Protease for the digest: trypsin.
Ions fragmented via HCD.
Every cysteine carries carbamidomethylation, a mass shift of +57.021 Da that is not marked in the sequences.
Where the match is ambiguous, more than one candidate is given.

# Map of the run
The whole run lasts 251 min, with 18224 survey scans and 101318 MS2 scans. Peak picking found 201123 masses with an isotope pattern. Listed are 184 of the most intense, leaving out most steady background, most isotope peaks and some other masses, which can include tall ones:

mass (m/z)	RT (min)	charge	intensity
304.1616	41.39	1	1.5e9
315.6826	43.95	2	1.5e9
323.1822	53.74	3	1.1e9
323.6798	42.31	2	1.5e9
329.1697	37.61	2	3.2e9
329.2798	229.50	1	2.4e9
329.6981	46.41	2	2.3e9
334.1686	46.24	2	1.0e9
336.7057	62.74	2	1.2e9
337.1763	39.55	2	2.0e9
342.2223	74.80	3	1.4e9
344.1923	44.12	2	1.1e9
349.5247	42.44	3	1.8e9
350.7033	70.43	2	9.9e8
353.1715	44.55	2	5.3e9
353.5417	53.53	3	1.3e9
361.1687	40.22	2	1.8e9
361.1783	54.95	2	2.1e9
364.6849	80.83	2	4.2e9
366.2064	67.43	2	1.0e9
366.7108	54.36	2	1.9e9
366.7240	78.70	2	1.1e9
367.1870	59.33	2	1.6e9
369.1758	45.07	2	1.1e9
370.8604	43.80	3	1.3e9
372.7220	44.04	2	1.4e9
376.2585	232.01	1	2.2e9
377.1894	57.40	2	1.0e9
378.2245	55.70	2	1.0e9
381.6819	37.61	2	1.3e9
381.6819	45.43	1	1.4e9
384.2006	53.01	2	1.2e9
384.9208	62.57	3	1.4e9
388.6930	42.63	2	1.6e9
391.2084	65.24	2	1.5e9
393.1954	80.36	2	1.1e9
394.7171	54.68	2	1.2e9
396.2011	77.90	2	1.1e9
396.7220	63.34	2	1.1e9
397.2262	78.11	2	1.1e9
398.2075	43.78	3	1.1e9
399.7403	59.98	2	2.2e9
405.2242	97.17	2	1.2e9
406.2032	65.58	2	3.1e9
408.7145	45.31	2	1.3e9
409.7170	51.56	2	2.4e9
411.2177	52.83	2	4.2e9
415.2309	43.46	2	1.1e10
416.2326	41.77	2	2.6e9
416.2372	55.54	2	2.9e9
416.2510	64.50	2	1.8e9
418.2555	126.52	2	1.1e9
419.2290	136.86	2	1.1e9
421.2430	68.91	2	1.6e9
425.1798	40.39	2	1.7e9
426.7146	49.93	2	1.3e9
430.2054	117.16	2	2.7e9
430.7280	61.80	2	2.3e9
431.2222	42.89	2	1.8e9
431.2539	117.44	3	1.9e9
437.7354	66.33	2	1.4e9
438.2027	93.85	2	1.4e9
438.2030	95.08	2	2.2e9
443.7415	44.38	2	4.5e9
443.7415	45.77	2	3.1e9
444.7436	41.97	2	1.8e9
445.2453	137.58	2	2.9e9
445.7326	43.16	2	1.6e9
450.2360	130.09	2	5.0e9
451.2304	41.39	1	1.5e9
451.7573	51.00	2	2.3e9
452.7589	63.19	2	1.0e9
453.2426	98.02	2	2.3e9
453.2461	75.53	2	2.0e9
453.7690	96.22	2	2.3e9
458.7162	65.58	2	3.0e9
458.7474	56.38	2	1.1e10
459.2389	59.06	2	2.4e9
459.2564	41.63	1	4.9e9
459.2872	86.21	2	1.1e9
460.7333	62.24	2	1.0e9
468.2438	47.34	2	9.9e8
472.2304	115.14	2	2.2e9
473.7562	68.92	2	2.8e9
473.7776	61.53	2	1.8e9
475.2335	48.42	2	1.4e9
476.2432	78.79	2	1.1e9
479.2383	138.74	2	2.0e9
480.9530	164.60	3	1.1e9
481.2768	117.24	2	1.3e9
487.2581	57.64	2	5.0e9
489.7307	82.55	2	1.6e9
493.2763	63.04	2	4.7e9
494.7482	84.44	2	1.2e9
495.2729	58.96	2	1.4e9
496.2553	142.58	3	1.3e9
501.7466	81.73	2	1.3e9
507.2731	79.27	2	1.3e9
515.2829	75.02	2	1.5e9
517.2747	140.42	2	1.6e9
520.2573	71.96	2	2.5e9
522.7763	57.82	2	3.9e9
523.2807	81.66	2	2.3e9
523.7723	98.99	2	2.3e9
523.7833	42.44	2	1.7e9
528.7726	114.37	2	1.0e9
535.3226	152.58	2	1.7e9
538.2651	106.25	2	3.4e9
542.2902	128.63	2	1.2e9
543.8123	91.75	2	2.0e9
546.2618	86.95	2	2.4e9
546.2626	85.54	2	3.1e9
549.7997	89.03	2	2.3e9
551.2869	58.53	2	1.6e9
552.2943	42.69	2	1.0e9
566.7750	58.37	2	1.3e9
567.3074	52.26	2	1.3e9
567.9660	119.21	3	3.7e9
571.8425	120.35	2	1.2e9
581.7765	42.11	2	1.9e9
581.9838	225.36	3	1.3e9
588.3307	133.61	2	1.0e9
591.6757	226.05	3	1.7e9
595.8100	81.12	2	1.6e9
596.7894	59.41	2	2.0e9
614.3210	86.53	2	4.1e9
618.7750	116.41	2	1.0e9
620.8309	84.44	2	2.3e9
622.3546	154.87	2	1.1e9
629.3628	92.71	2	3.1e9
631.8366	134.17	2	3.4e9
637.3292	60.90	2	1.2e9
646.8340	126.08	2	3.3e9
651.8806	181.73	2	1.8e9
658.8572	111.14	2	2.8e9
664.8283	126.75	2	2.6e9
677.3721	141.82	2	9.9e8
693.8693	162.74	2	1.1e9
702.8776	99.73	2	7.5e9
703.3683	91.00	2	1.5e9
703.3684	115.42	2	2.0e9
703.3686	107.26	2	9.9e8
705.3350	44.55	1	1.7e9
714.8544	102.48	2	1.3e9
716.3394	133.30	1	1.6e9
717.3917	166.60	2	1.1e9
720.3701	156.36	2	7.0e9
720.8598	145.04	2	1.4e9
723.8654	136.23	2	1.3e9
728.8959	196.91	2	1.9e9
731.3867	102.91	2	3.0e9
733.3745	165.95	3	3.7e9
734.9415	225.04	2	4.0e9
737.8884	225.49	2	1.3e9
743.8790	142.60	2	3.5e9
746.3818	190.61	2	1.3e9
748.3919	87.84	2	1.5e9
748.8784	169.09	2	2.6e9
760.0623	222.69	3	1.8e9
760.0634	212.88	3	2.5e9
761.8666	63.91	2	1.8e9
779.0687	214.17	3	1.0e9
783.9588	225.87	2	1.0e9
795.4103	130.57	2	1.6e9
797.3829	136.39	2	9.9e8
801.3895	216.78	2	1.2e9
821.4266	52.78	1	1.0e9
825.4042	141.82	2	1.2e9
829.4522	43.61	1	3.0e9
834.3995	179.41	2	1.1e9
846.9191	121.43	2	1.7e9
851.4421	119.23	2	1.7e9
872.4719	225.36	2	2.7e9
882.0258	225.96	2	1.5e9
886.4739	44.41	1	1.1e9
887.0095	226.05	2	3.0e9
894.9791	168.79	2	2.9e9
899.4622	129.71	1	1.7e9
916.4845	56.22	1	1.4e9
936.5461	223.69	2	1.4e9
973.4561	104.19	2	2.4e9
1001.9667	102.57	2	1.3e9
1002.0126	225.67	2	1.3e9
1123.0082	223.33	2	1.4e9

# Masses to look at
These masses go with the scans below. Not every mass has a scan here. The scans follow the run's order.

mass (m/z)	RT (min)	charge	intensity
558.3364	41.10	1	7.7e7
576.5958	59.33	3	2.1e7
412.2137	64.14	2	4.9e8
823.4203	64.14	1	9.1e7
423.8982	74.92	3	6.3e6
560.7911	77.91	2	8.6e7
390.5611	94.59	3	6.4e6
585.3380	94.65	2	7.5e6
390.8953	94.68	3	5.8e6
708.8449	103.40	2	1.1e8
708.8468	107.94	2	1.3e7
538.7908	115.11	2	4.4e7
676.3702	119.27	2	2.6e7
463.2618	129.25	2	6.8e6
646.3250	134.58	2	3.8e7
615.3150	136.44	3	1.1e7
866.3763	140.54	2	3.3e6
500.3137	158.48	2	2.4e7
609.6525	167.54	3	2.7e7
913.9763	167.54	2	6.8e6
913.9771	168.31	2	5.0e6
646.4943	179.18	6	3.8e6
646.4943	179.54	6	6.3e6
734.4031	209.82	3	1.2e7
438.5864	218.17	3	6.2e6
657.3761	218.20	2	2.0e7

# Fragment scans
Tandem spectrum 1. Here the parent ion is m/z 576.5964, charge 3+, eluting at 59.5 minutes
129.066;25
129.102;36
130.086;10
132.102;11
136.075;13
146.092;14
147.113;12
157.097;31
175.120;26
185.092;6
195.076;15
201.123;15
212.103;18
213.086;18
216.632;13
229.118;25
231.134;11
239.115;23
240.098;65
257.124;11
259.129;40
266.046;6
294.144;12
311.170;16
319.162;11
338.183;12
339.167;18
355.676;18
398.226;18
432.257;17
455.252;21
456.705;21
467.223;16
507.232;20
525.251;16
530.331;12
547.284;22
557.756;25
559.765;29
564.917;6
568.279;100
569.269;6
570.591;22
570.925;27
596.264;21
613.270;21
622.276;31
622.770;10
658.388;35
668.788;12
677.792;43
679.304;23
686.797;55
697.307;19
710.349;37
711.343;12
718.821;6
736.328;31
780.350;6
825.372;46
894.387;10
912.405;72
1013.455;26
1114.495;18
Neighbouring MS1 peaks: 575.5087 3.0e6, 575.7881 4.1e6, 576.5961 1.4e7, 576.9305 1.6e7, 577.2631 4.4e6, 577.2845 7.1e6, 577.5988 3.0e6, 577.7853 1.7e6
Best candidate: RELEATDSDYDREK picked at isotope +1
Estimated probability: 0.80
Close rivals: something else, probability 0.20
Fragment assignments: 912.405 is y7; 825.372 is y6; 259.129 is y2-NH3; 710.349 is y5; 129.102 is y1-H2O; 570.925 is precursor-NH3^3 iso1; 570.591 is precursor-NH3^3; 547.284 is y4; 456.705 is y7^2; 355.676 is y5^2; 432.257 is y3; 136.075 is Imm-Y; 216.632 is y3^2; 147.113 is y1; 894.387 is y7-H2O; 130.086 is y1-NH3

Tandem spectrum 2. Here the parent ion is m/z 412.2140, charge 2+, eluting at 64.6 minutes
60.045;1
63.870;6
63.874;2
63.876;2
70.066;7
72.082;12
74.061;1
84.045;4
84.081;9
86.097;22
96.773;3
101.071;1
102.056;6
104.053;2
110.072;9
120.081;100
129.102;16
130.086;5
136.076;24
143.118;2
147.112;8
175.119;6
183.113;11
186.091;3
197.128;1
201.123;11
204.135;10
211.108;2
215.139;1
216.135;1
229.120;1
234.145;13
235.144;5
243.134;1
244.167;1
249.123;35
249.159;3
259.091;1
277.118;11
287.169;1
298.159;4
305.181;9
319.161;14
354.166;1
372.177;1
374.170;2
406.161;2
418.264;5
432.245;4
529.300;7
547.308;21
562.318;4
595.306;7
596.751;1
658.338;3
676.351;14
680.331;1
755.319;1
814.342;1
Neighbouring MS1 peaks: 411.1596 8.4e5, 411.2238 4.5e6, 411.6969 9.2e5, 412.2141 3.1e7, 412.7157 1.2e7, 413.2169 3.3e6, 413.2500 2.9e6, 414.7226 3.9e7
Best candidate: FEELASK
Estimated probability: 0.99
Fragment assignments: 120.081 is Imm-F; 249.123 is a2; 86.097 is Imm-L/I; 547.308 is y5; 129.102 is y1-H2O; 676.351 is y6; 234.145 is y2; 277.118 is b2; 201.123 is y4-NH3^2; 84.081 is Imm-K-NH3; 305.181 is y3; 147.112 is y1; 529.300 is y5-H2O; 102.056 is Imm-E; 418.264 is y4; 130.086 is y1-NH3; 84.045 is Imm-E-H2O; 658.338 is y6-H2O; 406.161 is b3; 372.177 is int(EEL); 243.134 is int(EL); 259.091 is int(EE); 216.135 is y2-H2O; 287.169 is y3-H2O; 215.139 is int(EL-CO); 60.045 is Imm-S; 354.166 is int(EEL-H2O)

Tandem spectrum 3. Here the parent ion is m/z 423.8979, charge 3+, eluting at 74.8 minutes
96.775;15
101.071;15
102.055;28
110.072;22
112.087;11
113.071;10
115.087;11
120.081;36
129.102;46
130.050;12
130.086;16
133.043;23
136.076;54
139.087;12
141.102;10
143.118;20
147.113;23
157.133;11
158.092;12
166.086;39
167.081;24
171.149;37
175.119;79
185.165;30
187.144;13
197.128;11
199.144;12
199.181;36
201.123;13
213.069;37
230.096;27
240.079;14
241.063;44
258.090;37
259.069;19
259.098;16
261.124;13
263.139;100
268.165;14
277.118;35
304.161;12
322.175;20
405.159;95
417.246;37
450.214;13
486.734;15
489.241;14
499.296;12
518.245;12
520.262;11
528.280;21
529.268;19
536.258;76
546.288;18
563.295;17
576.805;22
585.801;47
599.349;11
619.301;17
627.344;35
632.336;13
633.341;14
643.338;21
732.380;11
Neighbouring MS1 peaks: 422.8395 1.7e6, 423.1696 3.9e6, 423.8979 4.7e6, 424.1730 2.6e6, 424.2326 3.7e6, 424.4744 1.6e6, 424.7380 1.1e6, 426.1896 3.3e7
Best candidate: VLREEPELER
Estimated probability: 0.99
Fragment assignments: 175.119 is y1; 417.246 is y3; 627.344 is b5; 185.165 is a2; 102.055 is Imm-E; 576.805 is y9-H2O^2; 528.280 is y4-H2O; 643.338 is y5; 322.175 is y5^2; 529.268 is y8^2; 546.288 is y4; 158.092 is y1-NH3; 304.161 is y2; 599.349 is a5; 112.087 is Imm-R-NH3; 520.262 is y8-H2O^2

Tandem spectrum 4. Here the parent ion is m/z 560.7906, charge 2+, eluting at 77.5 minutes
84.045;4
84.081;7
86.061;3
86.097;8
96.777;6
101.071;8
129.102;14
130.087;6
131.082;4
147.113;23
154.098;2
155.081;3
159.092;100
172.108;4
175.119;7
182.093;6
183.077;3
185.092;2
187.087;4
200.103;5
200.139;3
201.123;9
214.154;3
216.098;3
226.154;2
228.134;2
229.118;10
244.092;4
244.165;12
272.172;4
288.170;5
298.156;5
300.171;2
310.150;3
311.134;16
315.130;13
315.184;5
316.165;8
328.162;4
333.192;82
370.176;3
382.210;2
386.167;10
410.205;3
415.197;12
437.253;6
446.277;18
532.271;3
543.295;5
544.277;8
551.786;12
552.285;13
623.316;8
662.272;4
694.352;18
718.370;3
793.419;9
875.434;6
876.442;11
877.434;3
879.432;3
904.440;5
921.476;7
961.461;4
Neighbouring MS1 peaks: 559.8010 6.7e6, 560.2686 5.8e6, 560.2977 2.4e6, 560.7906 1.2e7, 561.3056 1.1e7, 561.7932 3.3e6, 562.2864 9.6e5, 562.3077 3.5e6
Best candidate: QAQVAADYVR
Estimated probability: 0.99
Fragment assignments: 694.352 is y6; 311.134 is b3-NH3; 552.285 is y4; 551.786 is precursor-H2O^2; 793.419 is y7; 101.071 is a1; 623.316 is y5; 175.119 is y1; 921.476 is y8; 182.093 is b2-H2O; 437.253 is y3; 200.103 is b2; 172.108 is a2; 328.162 is b3; 84.045 is Imm-Q-NH3; 310.150 is b3-H2O; 410.205 is b4-NH3; 183.077 is b2-NH3; 300.171 is a3

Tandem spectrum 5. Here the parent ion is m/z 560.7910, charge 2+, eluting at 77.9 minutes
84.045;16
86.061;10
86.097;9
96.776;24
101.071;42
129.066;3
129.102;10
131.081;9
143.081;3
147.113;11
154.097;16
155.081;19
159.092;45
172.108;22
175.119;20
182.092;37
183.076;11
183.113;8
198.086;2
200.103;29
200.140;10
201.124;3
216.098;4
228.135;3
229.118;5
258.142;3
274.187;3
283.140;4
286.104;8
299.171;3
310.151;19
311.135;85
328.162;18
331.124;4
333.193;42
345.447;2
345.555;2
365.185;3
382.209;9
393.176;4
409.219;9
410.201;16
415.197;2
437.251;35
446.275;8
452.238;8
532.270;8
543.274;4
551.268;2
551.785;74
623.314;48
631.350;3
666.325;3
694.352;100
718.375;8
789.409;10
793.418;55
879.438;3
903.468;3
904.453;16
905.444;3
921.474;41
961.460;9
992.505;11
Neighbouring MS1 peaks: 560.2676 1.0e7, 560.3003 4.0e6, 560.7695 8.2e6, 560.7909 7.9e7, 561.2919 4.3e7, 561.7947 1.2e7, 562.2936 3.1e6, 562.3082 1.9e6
Same precursor as scan 4 and at about the same time. Recurring here: that scan's b2, b3, y1, y3, y5, y6, y7 and y8.
Best candidate: QAQVAADYVR
Estimated probability: 0.99
Fragment assignments: 694.352 is y6; 311.135 is b3-NH3; 551.785 is precursor-H2O^2; 793.418 is y7; 623.314 is y5; 101.071 is a1; 921.474 is y8; 182.092 is b2-H2O; 437.251 is y3; 200.103 is b2; 172.108 is a2; 175.119 is y1; 310.151 is b3-H2O; 328.162 is b3; 904.453 is y8-NH3; 84.045 is Imm-Q-NH3; 410.201 is b4-NH3; 992.505 is y9; 183.076 is b2-NH3; 200.140 is int(QV-CO); 409.219 is b4-H2O; 452.238 is y8-H2O^2; 274.187 is y2; 903.468 is y8-H2O; 666.325 is b7-H2O; 299.171 is int(AQV); 143.081 is int(AA); 228.135 is int(QV)

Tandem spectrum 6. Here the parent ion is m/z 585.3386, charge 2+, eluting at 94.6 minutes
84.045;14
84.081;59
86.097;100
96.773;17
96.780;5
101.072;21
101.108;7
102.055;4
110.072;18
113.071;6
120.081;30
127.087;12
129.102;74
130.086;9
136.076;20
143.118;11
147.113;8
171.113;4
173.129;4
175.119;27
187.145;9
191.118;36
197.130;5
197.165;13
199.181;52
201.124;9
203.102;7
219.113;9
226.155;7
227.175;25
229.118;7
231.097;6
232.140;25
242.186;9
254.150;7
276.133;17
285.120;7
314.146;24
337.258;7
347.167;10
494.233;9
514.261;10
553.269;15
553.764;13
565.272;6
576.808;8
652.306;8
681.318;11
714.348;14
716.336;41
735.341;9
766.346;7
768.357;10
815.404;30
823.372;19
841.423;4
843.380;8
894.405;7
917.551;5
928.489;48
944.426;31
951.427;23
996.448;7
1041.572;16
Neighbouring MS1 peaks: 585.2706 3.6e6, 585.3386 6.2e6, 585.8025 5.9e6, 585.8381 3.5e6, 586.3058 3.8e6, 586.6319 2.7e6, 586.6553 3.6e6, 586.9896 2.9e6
Best candidate: KLLVYGSAYR
Estimated probability: 0.99
Fragment assignments: 86.097 is Imm-L/I; 84.081 is Imm-K-NH3; 928.489 is y8; 716.336 is y6; 815.404 is y7; 175.119 is y1; 136.076 is Imm-Y; 1041.572 is y9; 553.269 is y5; 242.186 is b2; 337.258 is b3-H2O; 101.108 is a1

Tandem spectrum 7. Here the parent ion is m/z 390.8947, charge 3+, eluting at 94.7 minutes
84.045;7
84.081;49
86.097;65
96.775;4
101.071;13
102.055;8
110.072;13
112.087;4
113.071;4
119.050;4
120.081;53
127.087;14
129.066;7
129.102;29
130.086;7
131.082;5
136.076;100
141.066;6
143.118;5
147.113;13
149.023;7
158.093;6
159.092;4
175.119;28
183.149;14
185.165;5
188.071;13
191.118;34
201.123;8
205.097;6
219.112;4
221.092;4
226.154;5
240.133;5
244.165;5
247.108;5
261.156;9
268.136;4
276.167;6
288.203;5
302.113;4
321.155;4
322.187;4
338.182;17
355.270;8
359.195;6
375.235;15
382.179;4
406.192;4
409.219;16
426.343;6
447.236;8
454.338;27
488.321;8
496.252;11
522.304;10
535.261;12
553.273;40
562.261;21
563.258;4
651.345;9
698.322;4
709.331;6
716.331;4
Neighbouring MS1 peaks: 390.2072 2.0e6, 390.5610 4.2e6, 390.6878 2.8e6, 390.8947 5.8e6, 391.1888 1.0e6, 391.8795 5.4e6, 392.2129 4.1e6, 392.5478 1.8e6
Best candidate: KLLVYGSAYR picked at isotope +1
Estimated probability: 0.99
Fragment assignments: 136.076 is Imm-Y; 86.097 is Imm-L/I; 84.081 is Imm-K-NH3; 553.273 is y5; 175.119 is y1; 454.338 is b4; 338.182 is y2; 409.219 is y3; 535.261 is y5-H2O; 496.252 is y4; 355.270 is b3; 426.343 is a4; 158.093 is y1-NH3; 698.322 is y6-H2O; 716.331 is y6; 268.136 is y5-H2O^2; 112.087 is Imm-R-NH3; 321.155 is y2-NH3; 221.092 is int(YG)

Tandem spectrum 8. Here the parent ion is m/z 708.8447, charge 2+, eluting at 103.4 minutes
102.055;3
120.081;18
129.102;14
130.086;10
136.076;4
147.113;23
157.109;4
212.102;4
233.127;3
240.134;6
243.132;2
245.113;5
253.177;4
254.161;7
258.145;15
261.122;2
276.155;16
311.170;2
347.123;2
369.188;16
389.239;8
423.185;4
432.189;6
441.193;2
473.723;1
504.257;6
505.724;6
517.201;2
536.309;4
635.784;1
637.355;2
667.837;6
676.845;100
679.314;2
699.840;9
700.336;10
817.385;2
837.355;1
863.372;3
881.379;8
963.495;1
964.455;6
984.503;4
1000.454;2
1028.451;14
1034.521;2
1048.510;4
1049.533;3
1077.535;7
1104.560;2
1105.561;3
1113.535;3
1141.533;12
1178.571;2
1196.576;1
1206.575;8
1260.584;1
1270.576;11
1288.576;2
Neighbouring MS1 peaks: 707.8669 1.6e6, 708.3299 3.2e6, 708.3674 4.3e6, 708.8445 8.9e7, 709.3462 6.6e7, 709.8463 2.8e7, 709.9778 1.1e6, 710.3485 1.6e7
Best candidate: not identified

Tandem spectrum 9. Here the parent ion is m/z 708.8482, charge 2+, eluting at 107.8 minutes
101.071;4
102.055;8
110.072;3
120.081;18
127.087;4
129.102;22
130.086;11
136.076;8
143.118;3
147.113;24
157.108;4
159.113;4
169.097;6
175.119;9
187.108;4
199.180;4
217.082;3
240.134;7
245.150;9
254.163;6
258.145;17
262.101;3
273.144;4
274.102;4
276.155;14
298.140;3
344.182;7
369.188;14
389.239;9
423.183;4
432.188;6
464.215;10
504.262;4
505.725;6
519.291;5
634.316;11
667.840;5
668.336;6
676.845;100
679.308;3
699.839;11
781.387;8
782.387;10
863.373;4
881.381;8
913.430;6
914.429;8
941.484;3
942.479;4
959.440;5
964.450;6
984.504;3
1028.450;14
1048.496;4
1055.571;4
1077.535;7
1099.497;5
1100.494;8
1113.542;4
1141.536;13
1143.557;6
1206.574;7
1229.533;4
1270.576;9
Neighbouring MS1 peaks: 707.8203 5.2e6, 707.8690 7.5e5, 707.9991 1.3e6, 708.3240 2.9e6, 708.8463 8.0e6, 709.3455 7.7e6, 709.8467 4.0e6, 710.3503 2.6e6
Best candidate: unidentified

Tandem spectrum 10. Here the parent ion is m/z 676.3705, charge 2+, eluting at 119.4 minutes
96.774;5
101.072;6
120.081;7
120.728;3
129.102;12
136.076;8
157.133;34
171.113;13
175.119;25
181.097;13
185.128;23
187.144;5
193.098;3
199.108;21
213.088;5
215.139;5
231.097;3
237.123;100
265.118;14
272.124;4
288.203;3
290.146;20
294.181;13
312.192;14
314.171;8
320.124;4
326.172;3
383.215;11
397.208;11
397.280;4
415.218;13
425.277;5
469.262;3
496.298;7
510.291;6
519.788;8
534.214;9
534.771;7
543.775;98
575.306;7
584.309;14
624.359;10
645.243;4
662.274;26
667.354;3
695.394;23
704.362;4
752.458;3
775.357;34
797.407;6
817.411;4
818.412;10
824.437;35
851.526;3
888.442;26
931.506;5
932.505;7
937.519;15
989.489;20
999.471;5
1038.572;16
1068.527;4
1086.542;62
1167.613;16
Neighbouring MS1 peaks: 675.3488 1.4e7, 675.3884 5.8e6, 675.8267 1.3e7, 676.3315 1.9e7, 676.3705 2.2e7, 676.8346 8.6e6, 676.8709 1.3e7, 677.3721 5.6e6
Best candidate: unassigned

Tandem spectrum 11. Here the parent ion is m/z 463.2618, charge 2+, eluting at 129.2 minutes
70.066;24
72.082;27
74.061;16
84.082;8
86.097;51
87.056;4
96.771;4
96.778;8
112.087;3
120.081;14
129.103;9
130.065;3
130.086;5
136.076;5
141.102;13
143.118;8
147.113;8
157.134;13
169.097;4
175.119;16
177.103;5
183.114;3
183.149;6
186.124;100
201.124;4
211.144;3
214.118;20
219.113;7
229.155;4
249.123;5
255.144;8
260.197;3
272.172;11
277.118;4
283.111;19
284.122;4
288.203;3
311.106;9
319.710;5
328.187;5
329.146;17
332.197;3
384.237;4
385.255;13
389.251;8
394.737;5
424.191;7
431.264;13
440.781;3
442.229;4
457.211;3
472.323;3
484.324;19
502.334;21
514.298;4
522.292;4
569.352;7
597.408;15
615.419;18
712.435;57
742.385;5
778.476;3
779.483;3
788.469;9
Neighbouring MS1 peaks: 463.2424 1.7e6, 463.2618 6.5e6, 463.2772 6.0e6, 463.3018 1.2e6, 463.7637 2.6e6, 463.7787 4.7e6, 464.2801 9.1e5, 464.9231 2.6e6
Best candidate: M[+15.9949]YLLTIR
Estimated probability: 0.95
Fragment assignments: 86.097 is Imm-L/I; 502.334 is y4; 283.111 is a2; 484.324 is y4-H2O; 615.419 is y5; 74.061 is Imm-T; 175.119 is y1; 597.408 is y5-H2O; 431.264 is precursor-CH4SO^2; 311.106 is b2; 389.251 is y3; 424.191 is b3; 136.076 is Imm-Y; 288.203 is y2; 779.483 is y6 iso1; 778.476 is y6; 112.087 is Imm-R-NH3

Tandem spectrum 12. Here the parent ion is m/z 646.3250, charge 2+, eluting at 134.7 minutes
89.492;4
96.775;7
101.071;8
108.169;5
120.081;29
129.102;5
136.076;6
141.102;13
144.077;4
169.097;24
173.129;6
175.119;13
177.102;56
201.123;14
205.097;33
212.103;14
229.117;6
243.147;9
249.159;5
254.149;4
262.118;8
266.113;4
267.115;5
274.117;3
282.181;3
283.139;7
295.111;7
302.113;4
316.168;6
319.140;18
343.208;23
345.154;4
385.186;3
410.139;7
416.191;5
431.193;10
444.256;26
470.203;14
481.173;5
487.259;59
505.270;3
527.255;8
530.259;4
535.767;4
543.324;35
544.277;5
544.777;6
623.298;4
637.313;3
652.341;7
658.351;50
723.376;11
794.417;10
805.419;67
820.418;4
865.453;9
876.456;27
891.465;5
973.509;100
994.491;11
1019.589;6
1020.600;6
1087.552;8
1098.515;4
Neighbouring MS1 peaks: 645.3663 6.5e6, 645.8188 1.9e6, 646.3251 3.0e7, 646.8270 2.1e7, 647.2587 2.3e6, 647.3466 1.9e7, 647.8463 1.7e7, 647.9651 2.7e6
Best candidate: GFNPAFDVTPAR
Estimated probability: 0.99
Fragment assignments: 973.509 is y9; 805.419 is y7; 487.259 is y9^2; 177.102 is a2; 658.351 is y6; 543.324 is y5; 205.097 is b2; 120.081 is Imm-F; 876.456 is y8; 444.256 is y4; 169.097 is int(PA); 343.208 is y3; 319.140 is b3; 201.123 is int(VT); 212.103 is int(NP); 470.203 is b5-NH3; 141.102 is int(PA-CO); 175.119 is y1; 431.193 is int(PAFD); 1087.552 is y10; 262.118 is int(FN); 283.139 is int(NPA); 544.777 is y10^2 iso1; 173.129 is int(VT-CO); 544.277 is y10^2; 416.191 is b4; 535.767 is y10-NH3^2; 302.113 is b3-NH3; 530.259 is int(PAFDV); 637.313 is precursor-H2O^2

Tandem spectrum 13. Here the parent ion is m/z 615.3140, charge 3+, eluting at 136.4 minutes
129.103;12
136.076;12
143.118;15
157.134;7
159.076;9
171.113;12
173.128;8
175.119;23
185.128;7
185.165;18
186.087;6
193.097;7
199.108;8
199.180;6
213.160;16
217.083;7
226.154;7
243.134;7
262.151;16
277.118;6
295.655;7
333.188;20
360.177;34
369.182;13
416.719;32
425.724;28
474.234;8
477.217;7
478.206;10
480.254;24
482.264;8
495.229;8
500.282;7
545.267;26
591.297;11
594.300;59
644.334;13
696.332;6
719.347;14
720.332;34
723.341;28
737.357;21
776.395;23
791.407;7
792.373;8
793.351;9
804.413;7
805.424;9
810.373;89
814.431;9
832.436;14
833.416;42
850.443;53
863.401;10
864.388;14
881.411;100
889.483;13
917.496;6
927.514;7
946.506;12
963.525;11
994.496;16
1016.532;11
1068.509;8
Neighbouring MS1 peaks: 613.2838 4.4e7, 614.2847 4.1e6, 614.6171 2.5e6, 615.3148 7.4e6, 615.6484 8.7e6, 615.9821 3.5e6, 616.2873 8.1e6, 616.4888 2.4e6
Best candidate: unidentified

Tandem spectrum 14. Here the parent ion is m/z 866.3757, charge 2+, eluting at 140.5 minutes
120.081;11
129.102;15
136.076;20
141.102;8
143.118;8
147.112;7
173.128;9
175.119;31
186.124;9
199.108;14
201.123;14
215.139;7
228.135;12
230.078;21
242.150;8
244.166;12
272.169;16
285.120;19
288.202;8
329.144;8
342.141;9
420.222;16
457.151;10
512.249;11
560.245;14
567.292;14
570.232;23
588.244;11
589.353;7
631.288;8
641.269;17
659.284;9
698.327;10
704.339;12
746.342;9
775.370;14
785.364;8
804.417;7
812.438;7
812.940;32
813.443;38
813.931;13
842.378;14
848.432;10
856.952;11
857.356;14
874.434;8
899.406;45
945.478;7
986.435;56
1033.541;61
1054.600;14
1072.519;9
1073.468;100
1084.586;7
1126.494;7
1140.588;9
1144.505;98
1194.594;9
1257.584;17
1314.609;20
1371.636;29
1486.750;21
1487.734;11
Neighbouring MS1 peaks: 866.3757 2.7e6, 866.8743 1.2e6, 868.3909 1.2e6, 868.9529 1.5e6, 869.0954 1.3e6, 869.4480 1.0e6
Best candidate: GDGMGGLASSGGSMFSSAR
Estimated probability: 0.99
Fragment assignments: 1073.468 is y11; 1144.505 is y12; 986.435 is y10; 899.406 is y9; 175.119 is y1; 1371.636 is y15; 570.232 is b7-H2O; 230.078 is b3; 1314.609 is y14; 1257.584 is y13; 641.269 is b8-H2O; 420.222 is y4; 842.378 is y8; 567.292 is y5; 228.135 is int(GGL); 588.244 is b7; 120.081 is Imm-F; 698.327 is y6; 457.151 is b6-H2O; 659.284 is b8; 785.364 is y7; 631.288 is a8; 242.150 is int(GLA); 1126.494 is y12-H2O

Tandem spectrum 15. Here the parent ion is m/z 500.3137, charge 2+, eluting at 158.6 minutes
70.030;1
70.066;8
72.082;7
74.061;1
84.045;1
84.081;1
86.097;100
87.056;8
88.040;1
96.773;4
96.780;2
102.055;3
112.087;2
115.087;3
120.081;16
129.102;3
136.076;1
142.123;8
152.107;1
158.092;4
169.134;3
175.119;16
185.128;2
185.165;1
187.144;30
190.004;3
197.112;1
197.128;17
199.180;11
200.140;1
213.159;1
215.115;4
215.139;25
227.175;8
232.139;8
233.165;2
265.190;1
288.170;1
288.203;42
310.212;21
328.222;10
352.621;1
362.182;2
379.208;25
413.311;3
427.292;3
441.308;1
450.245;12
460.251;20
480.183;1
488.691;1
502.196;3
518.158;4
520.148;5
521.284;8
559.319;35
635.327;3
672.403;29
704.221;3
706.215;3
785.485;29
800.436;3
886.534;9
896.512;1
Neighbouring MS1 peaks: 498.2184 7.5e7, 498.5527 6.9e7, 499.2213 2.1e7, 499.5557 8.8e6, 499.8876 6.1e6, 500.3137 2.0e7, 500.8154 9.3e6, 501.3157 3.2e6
Best candidate: ITLLVGDLR
Estimated probability: 0.99
Fragment assignments: 86.097 is Imm-L/I; 288.203 is y2; 559.319 is y5; 187.144 is a2; 672.403 is y6; 785.485 is y7; 215.139 is b2; 310.212 is b3-H2O; 460.251 is y4; 197.128 is b2-H2O; 175.119 is y1; 199.180 is int(LL-CO); 328.222 is b3; 886.534 is y8; 227.175 is int(LL); 72.082 is Imm-V; 158.092 is y1-NH3; 413.311 is a4; 427.292 is int(TLLV); 112.087 is Imm-R-NH3; 441.308 is b4; 74.061 is Imm-T; 185.165 is int(LV-CO); 213.159 is int(LV); 88.040 is Imm-D

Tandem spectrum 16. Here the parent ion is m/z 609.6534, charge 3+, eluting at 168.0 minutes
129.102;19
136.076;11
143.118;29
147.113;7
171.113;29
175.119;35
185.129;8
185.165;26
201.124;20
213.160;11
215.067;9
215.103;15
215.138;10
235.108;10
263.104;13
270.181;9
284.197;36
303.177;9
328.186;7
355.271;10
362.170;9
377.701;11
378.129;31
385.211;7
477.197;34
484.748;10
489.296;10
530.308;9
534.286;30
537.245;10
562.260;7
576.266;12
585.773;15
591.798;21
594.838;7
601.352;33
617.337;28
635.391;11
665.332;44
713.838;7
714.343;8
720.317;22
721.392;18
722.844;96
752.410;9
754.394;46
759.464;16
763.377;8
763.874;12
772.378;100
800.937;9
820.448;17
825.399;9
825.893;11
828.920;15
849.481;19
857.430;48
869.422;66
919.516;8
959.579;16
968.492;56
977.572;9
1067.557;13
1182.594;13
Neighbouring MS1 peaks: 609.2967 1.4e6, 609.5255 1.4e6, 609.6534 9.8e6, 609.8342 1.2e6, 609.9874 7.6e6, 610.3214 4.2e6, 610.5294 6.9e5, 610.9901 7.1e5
Best candidate: LGIVDFDVVDHSNLQR
Estimated probability: 0.99
Fragment assignments: 772.378 is y13^2; 722.844 is y12^2; 869.422 is y7; 968.492 is y8; 857.430 is y15^2; 754.394 is y6; 665.332 is y11^2; 284.197 is b3; 175.119 is y1; 477.197 is int(VDFD); 378.129 is int(DFD); 534.286 is y9^2; 171.113 is b2; 143.118 is a2; 617.337 is y5; 185.165 is int(IV-CO); 591.798 is y10^2; 828.920 is y14^2; 215.103 is int(VD); 1182.594 is y10; 263.104 is int(DF); 1067.557 is y9; 763.874 is y13-H2O^2 iso1; 213.160 is int(IV); 377.701 is y6^2; 484.748 is y8^2; 235.108 is int(DF-CO); 362.170 is int(VDF); 530.308 is y4; 303.177 is y2; 270.181 is int(GIV); 763.377 is y13-H2O^2; 714.343 is y12-H2O^2 iso1; 328.186 is int(IVD); 385.211 is int(GIVD); 713.838 is y12-H2O^2

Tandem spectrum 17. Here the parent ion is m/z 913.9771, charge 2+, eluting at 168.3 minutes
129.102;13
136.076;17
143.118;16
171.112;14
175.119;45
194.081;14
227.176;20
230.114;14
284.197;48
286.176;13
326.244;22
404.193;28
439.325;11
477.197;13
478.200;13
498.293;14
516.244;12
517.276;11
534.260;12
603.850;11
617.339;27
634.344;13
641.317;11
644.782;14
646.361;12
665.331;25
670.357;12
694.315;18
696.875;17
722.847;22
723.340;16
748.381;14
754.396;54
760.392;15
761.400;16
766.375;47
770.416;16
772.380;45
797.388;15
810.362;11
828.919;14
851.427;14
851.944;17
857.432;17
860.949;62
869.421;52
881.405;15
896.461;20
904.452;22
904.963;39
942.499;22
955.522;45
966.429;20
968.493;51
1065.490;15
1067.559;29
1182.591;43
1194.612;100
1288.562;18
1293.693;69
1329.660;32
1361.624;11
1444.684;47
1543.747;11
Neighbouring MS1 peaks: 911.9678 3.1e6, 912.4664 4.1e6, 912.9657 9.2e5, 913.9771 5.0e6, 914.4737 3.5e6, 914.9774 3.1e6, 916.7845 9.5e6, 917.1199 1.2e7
The same neutral mass as scan 16, in a different charge state and at about the same time. Recurring here: scan 16's y8, y9, y10, y11^2, y12^2, y13^2, y14^2 and y15^2.
Best candidate: LGIVDFDVVDHSNLQR
Estimated probability: 0.99
Fragment assignments: 754.396 is y6; 869.421 is y7; 968.493 is y8; 284.197 is b3; 1444.684 is y12; 772.380 is y13^2; 175.119 is y1; 1182.591 is y10; 904.963 is precursor-H2O^2; 1329.660 is y11; 1067.559 is y9; 617.339 is y5; 665.331 is y11^2; 722.847 is y12^2; 857.432 is y15^2; 143.118 is a2; 760.392 is b7; 498.293 is b5; 828.919 is y14^2; 171.112 is b2; 477.197 is int(VDFD); 1543.747 is y13

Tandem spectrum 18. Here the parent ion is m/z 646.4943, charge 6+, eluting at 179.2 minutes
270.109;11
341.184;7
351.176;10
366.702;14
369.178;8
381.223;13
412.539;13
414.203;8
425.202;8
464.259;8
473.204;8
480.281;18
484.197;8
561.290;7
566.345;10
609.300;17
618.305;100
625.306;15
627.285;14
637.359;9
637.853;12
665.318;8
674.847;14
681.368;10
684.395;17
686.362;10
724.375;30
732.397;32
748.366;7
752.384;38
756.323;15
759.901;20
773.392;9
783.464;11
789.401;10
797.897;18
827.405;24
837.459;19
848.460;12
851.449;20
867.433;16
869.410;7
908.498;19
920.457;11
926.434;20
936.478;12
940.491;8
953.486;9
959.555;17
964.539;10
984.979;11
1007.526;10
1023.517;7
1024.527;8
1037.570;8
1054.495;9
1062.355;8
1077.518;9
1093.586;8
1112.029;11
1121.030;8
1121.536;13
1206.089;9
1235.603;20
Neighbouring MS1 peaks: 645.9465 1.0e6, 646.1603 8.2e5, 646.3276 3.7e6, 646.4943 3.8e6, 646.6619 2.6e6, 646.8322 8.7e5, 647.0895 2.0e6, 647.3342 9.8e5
Best candidate: VNHITFDLSEGNLHYVEGQSIGIIPDGTDAN[+0.9840]GKPHK
Estimated probability: 0.75
Close rivals: VNHITFDLSEGNLHYVEGQSIGIIPDGTDANGKPHK picked at isotope +1, probability 0.10
Fragment assignments, taking the likeliest candidate: 752.384 is y15-NH3^2; 827.405 is b7; 867.433 is y8; 1121.536 is b20^2 iso1; 381.223 is y3; 920.457 is b16^2; 270.109 is int(PDG); 1112.029 is b20-H2O^2; 984.979 is b17^2; 566.345 is y5; 351.176 is b3; 681.368 is y6; 789.401 is b14^2; 953.486 is y19^2; 1077.518 is b19^2; 1206.089 is b22^2; 464.259 is b4; 1121.030 is b20^2; 940.491 is b8; 414.203 is b7^2; 341.184 is y6^2

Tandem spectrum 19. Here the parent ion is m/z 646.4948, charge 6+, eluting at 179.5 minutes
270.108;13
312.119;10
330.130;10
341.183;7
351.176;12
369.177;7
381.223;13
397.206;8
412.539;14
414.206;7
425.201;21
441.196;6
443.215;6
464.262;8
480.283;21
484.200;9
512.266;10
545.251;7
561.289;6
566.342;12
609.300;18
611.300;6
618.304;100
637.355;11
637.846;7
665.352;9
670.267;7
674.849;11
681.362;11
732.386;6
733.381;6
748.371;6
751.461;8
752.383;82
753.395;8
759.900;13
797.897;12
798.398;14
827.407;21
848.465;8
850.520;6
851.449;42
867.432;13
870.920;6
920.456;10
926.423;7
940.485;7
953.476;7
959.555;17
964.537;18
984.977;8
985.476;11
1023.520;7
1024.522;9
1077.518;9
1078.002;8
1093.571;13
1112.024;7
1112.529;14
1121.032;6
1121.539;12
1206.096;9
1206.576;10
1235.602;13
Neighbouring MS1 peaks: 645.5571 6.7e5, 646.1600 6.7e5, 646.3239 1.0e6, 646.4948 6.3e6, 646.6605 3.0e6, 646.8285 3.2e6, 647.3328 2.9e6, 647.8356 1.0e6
Best candidate: VNHITFDLSEGNLHYVEGQSIGIIPDGTDANGKPHK picked at isotope +1
Estimated probability: 0.45
Close rivals: VNHITFDLSEGNLHYVEGQSIGIIPDGTDAN[+0.9840]GKPHK, probability 0.40
Fragment assignments, taking the likeliest candidate: 851.449 is y17-H2O^2; 827.407 is b7; 1112.529 is b20-NH3^2; 270.108 is int(PDG); 381.223 is y3; 1121.539 is y11-H2O; 351.176 is b3; 566.342 is y5; 985.476 is b17^2 iso1; 920.456 is b16^2; 1206.096 is b22^2; 1077.518 is b19^2; 1024.522 is y10; 464.262 is b4; 984.977 is b17^2; 1112.024 is b20-H2O^2; 940.485 is b8; 414.206 is b7^2; 1121.032 is b20^2; 870.920 is b15^2

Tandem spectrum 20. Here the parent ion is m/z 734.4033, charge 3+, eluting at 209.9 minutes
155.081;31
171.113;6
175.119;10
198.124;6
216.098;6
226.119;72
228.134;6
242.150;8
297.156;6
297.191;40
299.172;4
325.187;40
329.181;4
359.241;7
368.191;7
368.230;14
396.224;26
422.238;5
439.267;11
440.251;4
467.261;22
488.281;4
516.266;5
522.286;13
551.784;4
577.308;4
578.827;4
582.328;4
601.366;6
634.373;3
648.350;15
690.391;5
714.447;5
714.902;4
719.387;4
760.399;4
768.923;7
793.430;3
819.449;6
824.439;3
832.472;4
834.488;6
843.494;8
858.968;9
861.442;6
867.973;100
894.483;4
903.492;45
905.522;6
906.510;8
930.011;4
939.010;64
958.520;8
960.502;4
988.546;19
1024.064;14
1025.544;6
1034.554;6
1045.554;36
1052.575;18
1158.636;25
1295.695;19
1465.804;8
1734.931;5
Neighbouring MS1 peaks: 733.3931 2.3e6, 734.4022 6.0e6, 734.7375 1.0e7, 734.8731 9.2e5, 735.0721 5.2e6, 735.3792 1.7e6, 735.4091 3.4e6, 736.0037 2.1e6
Best candidate: PGAVAAPTAGLHLSDELLEALR
Estimated probability: 0.99
Fragment assignments: 867.973 is y16^2; 226.119 is b3; 939.010 is y18^2; 903.492 is y17^2; 297.191 is a4; 325.187 is b4; 1045.554 is y9; 155.081 is b2; 396.224 is b5; 1158.636 is y10; 467.261 is b6; 988.546 is y19^2; 1295.695 is y11; 1052.575 is y21^2; 648.350 is y11^2; 368.230 is a5; 1024.064 is y20^2; 522.286 is b12^2; 439.267 is a6; 175.119 is y1; 858.968 is y16-H2O^2; 958.520 is y8; 843.494 is y7; 242.150 is int(AVA); 1465.804 is y13; 906.510 is b11; 768.923 is y14^2; 359.241 is y3; 198.124 is a3; 819.449 is y15^2; 171.113 is int(AV); 601.366 is y5; 1025.544 is b12-H2O; 228.134 is int(GAV); 1734.931 is y16; 714.447 is y6; 577.308 is int(PTAGLH); 488.281 is y4; 930.011 is y18-H2O^2; 578.827 is b13^2; 299.172 is int(GAVA); 894.483 is y17-H2O^2; 440.251 is int(PTAGL)

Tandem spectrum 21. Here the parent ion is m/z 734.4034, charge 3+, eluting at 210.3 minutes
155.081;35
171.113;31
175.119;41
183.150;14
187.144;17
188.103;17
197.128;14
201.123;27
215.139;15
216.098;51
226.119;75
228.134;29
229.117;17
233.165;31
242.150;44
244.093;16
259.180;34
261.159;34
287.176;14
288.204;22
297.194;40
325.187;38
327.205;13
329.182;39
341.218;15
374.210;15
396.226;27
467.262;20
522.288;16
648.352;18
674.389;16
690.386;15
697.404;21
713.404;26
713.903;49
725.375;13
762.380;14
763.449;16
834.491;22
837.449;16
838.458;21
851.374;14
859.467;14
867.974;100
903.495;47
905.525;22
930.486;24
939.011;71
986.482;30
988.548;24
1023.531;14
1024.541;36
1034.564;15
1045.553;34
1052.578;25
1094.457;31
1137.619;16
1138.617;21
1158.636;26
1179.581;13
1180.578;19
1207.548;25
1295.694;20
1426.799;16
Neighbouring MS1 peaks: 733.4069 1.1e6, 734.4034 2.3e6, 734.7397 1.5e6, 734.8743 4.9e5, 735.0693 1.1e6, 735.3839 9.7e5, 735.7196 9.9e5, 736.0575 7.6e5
Same precursor as scan 20 and at about the same time. The peaks in common include that scan's y10, y11, y11^2, y16^2, y17^2, y18^2, y19^2 and y21^2.
Best candidate: PGAVAAPTAGLHLSDELLEALR
Estimated probability: 0.99
Fragment assignments: 867.974 is y16^2; 226.119 is b3; 939.011 is y18^2; 903.495 is y17^2; 242.150 is int(AVA); 175.119 is y1; 297.194 is a4; 325.187 is b4; 155.081 is b2; 1045.553 is y9; 171.113 is int(AV); 228.134 is int(GAV); 201.123 is int(LS); 396.226 is b5; 1158.636 is y10; 1052.578 is y21^2; 988.548 is y19^2; 288.204 is y2; 467.262 is b6; 1295.694 is y11; 648.352 is y11^2; 522.288 is b12^2; 859.467 is y16-NH3^2

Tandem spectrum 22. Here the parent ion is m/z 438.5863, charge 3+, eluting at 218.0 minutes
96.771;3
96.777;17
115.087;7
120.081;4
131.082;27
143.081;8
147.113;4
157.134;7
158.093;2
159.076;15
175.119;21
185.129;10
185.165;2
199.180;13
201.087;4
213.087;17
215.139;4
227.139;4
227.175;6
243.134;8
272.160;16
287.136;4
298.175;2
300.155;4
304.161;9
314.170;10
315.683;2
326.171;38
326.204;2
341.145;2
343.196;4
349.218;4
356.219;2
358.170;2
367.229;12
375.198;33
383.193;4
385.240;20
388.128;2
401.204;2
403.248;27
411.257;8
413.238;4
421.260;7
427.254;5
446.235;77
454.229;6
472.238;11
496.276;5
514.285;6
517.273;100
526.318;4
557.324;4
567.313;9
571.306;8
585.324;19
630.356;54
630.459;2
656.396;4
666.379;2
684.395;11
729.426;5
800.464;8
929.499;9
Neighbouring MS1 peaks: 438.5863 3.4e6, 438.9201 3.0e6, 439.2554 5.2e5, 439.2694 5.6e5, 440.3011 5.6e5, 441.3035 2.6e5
Best candidate: SALIEAVLAAAER
Estimated probability: 0.99
Fragment assignments: 517.273 is y5; 446.235 is y4; 630.356 is y6; 375.198 is y3; 131.082 is a2; 175.119 is y1; 385.240 is b4; 585.324 is b6; 272.160 is b3; 159.076 is b2; 199.180 is int(LI-CO); 367.229 is b4-H2O; 684.395 is b7; 314.170 is int(IEA); 185.129 is int(AL); 567.313 is b6-H2O; 304.161 is y2; 929.499 is y9; 243.134 is int(IE); 800.464 is y8; 143.081 is int(AA); 157.134 is int(AL-CO); 115.087 is int(AA-CO); 514.285 is b5; 227.175 is int(LI); 496.276 is b5-H2O; 729.426 is y7; 427.254 is int(ALIE); 201.087 is int(EA); 287.136 is y2-NH3; 215.139 is int(IE-CO); 300.155 is int(EAV); 413.238 is int(IEAV); 656.396 is a7; 315.683 is y6^2; 356.219 is int(LIE); 666.379 is b7-H2O; 358.170 is y3-NH3; 158.093 is y1-NH3

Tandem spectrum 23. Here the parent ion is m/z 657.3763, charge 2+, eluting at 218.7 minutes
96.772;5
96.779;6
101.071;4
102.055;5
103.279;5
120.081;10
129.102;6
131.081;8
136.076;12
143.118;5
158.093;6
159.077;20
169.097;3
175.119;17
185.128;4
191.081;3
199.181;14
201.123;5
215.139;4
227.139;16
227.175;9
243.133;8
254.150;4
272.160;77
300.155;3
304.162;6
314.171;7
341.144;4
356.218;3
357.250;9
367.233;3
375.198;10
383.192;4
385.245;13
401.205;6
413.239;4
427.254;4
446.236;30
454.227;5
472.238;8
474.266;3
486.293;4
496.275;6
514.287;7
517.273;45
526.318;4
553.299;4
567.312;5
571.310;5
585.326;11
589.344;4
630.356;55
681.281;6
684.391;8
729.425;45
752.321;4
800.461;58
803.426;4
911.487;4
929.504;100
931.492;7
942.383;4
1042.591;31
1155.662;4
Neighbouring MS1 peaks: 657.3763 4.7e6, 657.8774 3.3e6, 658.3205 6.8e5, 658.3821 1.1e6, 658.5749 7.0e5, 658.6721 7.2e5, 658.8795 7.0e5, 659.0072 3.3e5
The same neutral mass as scan 22, in a different charge state. Recurring here: that scan's y2, y3, y4, y5, y6, y7, y8 and y9.
Best candidate: SALIEAVLAAAER
Estimated probability: 0.99
Fragment assignments: 929.504 is y9; 272.160 is b3; 800.461 is y8; 630.356 is y6; 517.273 is y5; 729.425 is y7; 1042.591 is y10; 446.236 is y4; 159.077 is b2; 175.119 is y1; 199.181 is int(LI-CO); 385.245 is b4; 585.326 is b6; 375.198 is y3; 227.175 is int(LI); 357.250 is a4; 243.133 is int(IE); 131.081 is a2; 684.391 is b7; 314.171 is int(IEA); 514.287 is b5; 158.093 is y1-NH3; 304.162 is y2; 496.275 is b5-H2O; 567.312 is b6-H2O; 102.055 is Imm-E; 427.254 is int(ALIE); 413.239 is int(IEAV); 254.150 is b3-H2O; 486.293 is a5; 215.139 is int(IE-CO); 911.487 is y9-H2O; 185.128 is int(AL); 300.155 is int(EAV); 367.233 is b4-H2O; 356.218 is int(LIE)

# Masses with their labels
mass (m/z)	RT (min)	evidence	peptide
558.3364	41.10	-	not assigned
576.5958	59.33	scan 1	RELEATDSDYDREK picked at isotope +1 (uncertain)
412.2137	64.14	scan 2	FEELASK
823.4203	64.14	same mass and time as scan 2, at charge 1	FEELASK
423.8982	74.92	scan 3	VLREEPELER
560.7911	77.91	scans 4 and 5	QAQVAADYVR
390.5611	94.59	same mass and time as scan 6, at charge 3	KLLVYGSAYR
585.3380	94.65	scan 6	KLLVYGSAYR
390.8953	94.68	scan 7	KLLVYGSAYR picked at isotope +1
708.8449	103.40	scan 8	not assigned
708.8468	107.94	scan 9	not assigned
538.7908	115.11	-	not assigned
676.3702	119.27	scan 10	not assigned
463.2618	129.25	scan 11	M[+15.9949]YLLTIR
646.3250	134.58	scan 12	GFNPAFDVTPAR
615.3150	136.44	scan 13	not assigned
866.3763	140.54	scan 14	GDGMGGLASSGGSMFSSAR
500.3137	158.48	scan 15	ITLLVGDLR
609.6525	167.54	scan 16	LGIVDFDVVDHSNLQR
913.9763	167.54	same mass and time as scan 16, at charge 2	LGIVDFDVVDHSNLQR
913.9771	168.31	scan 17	LGIVDFDVVDHSNLQR
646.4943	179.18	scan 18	VNHITFDLSEGNLHYVEGQSIGIIPDGTDAN[+0.9840]GKPHK (uncertain)
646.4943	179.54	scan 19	VNHITFDLSEGNLHYVEGQSIGIIPDGTDANGKPHK picked at isotope +1 (uncertain)
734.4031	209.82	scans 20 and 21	PGAVAAPTAGLHLSDELLEALR
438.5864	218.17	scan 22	SALIEAVLAAAER
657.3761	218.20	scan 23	SALIEAVLAAAER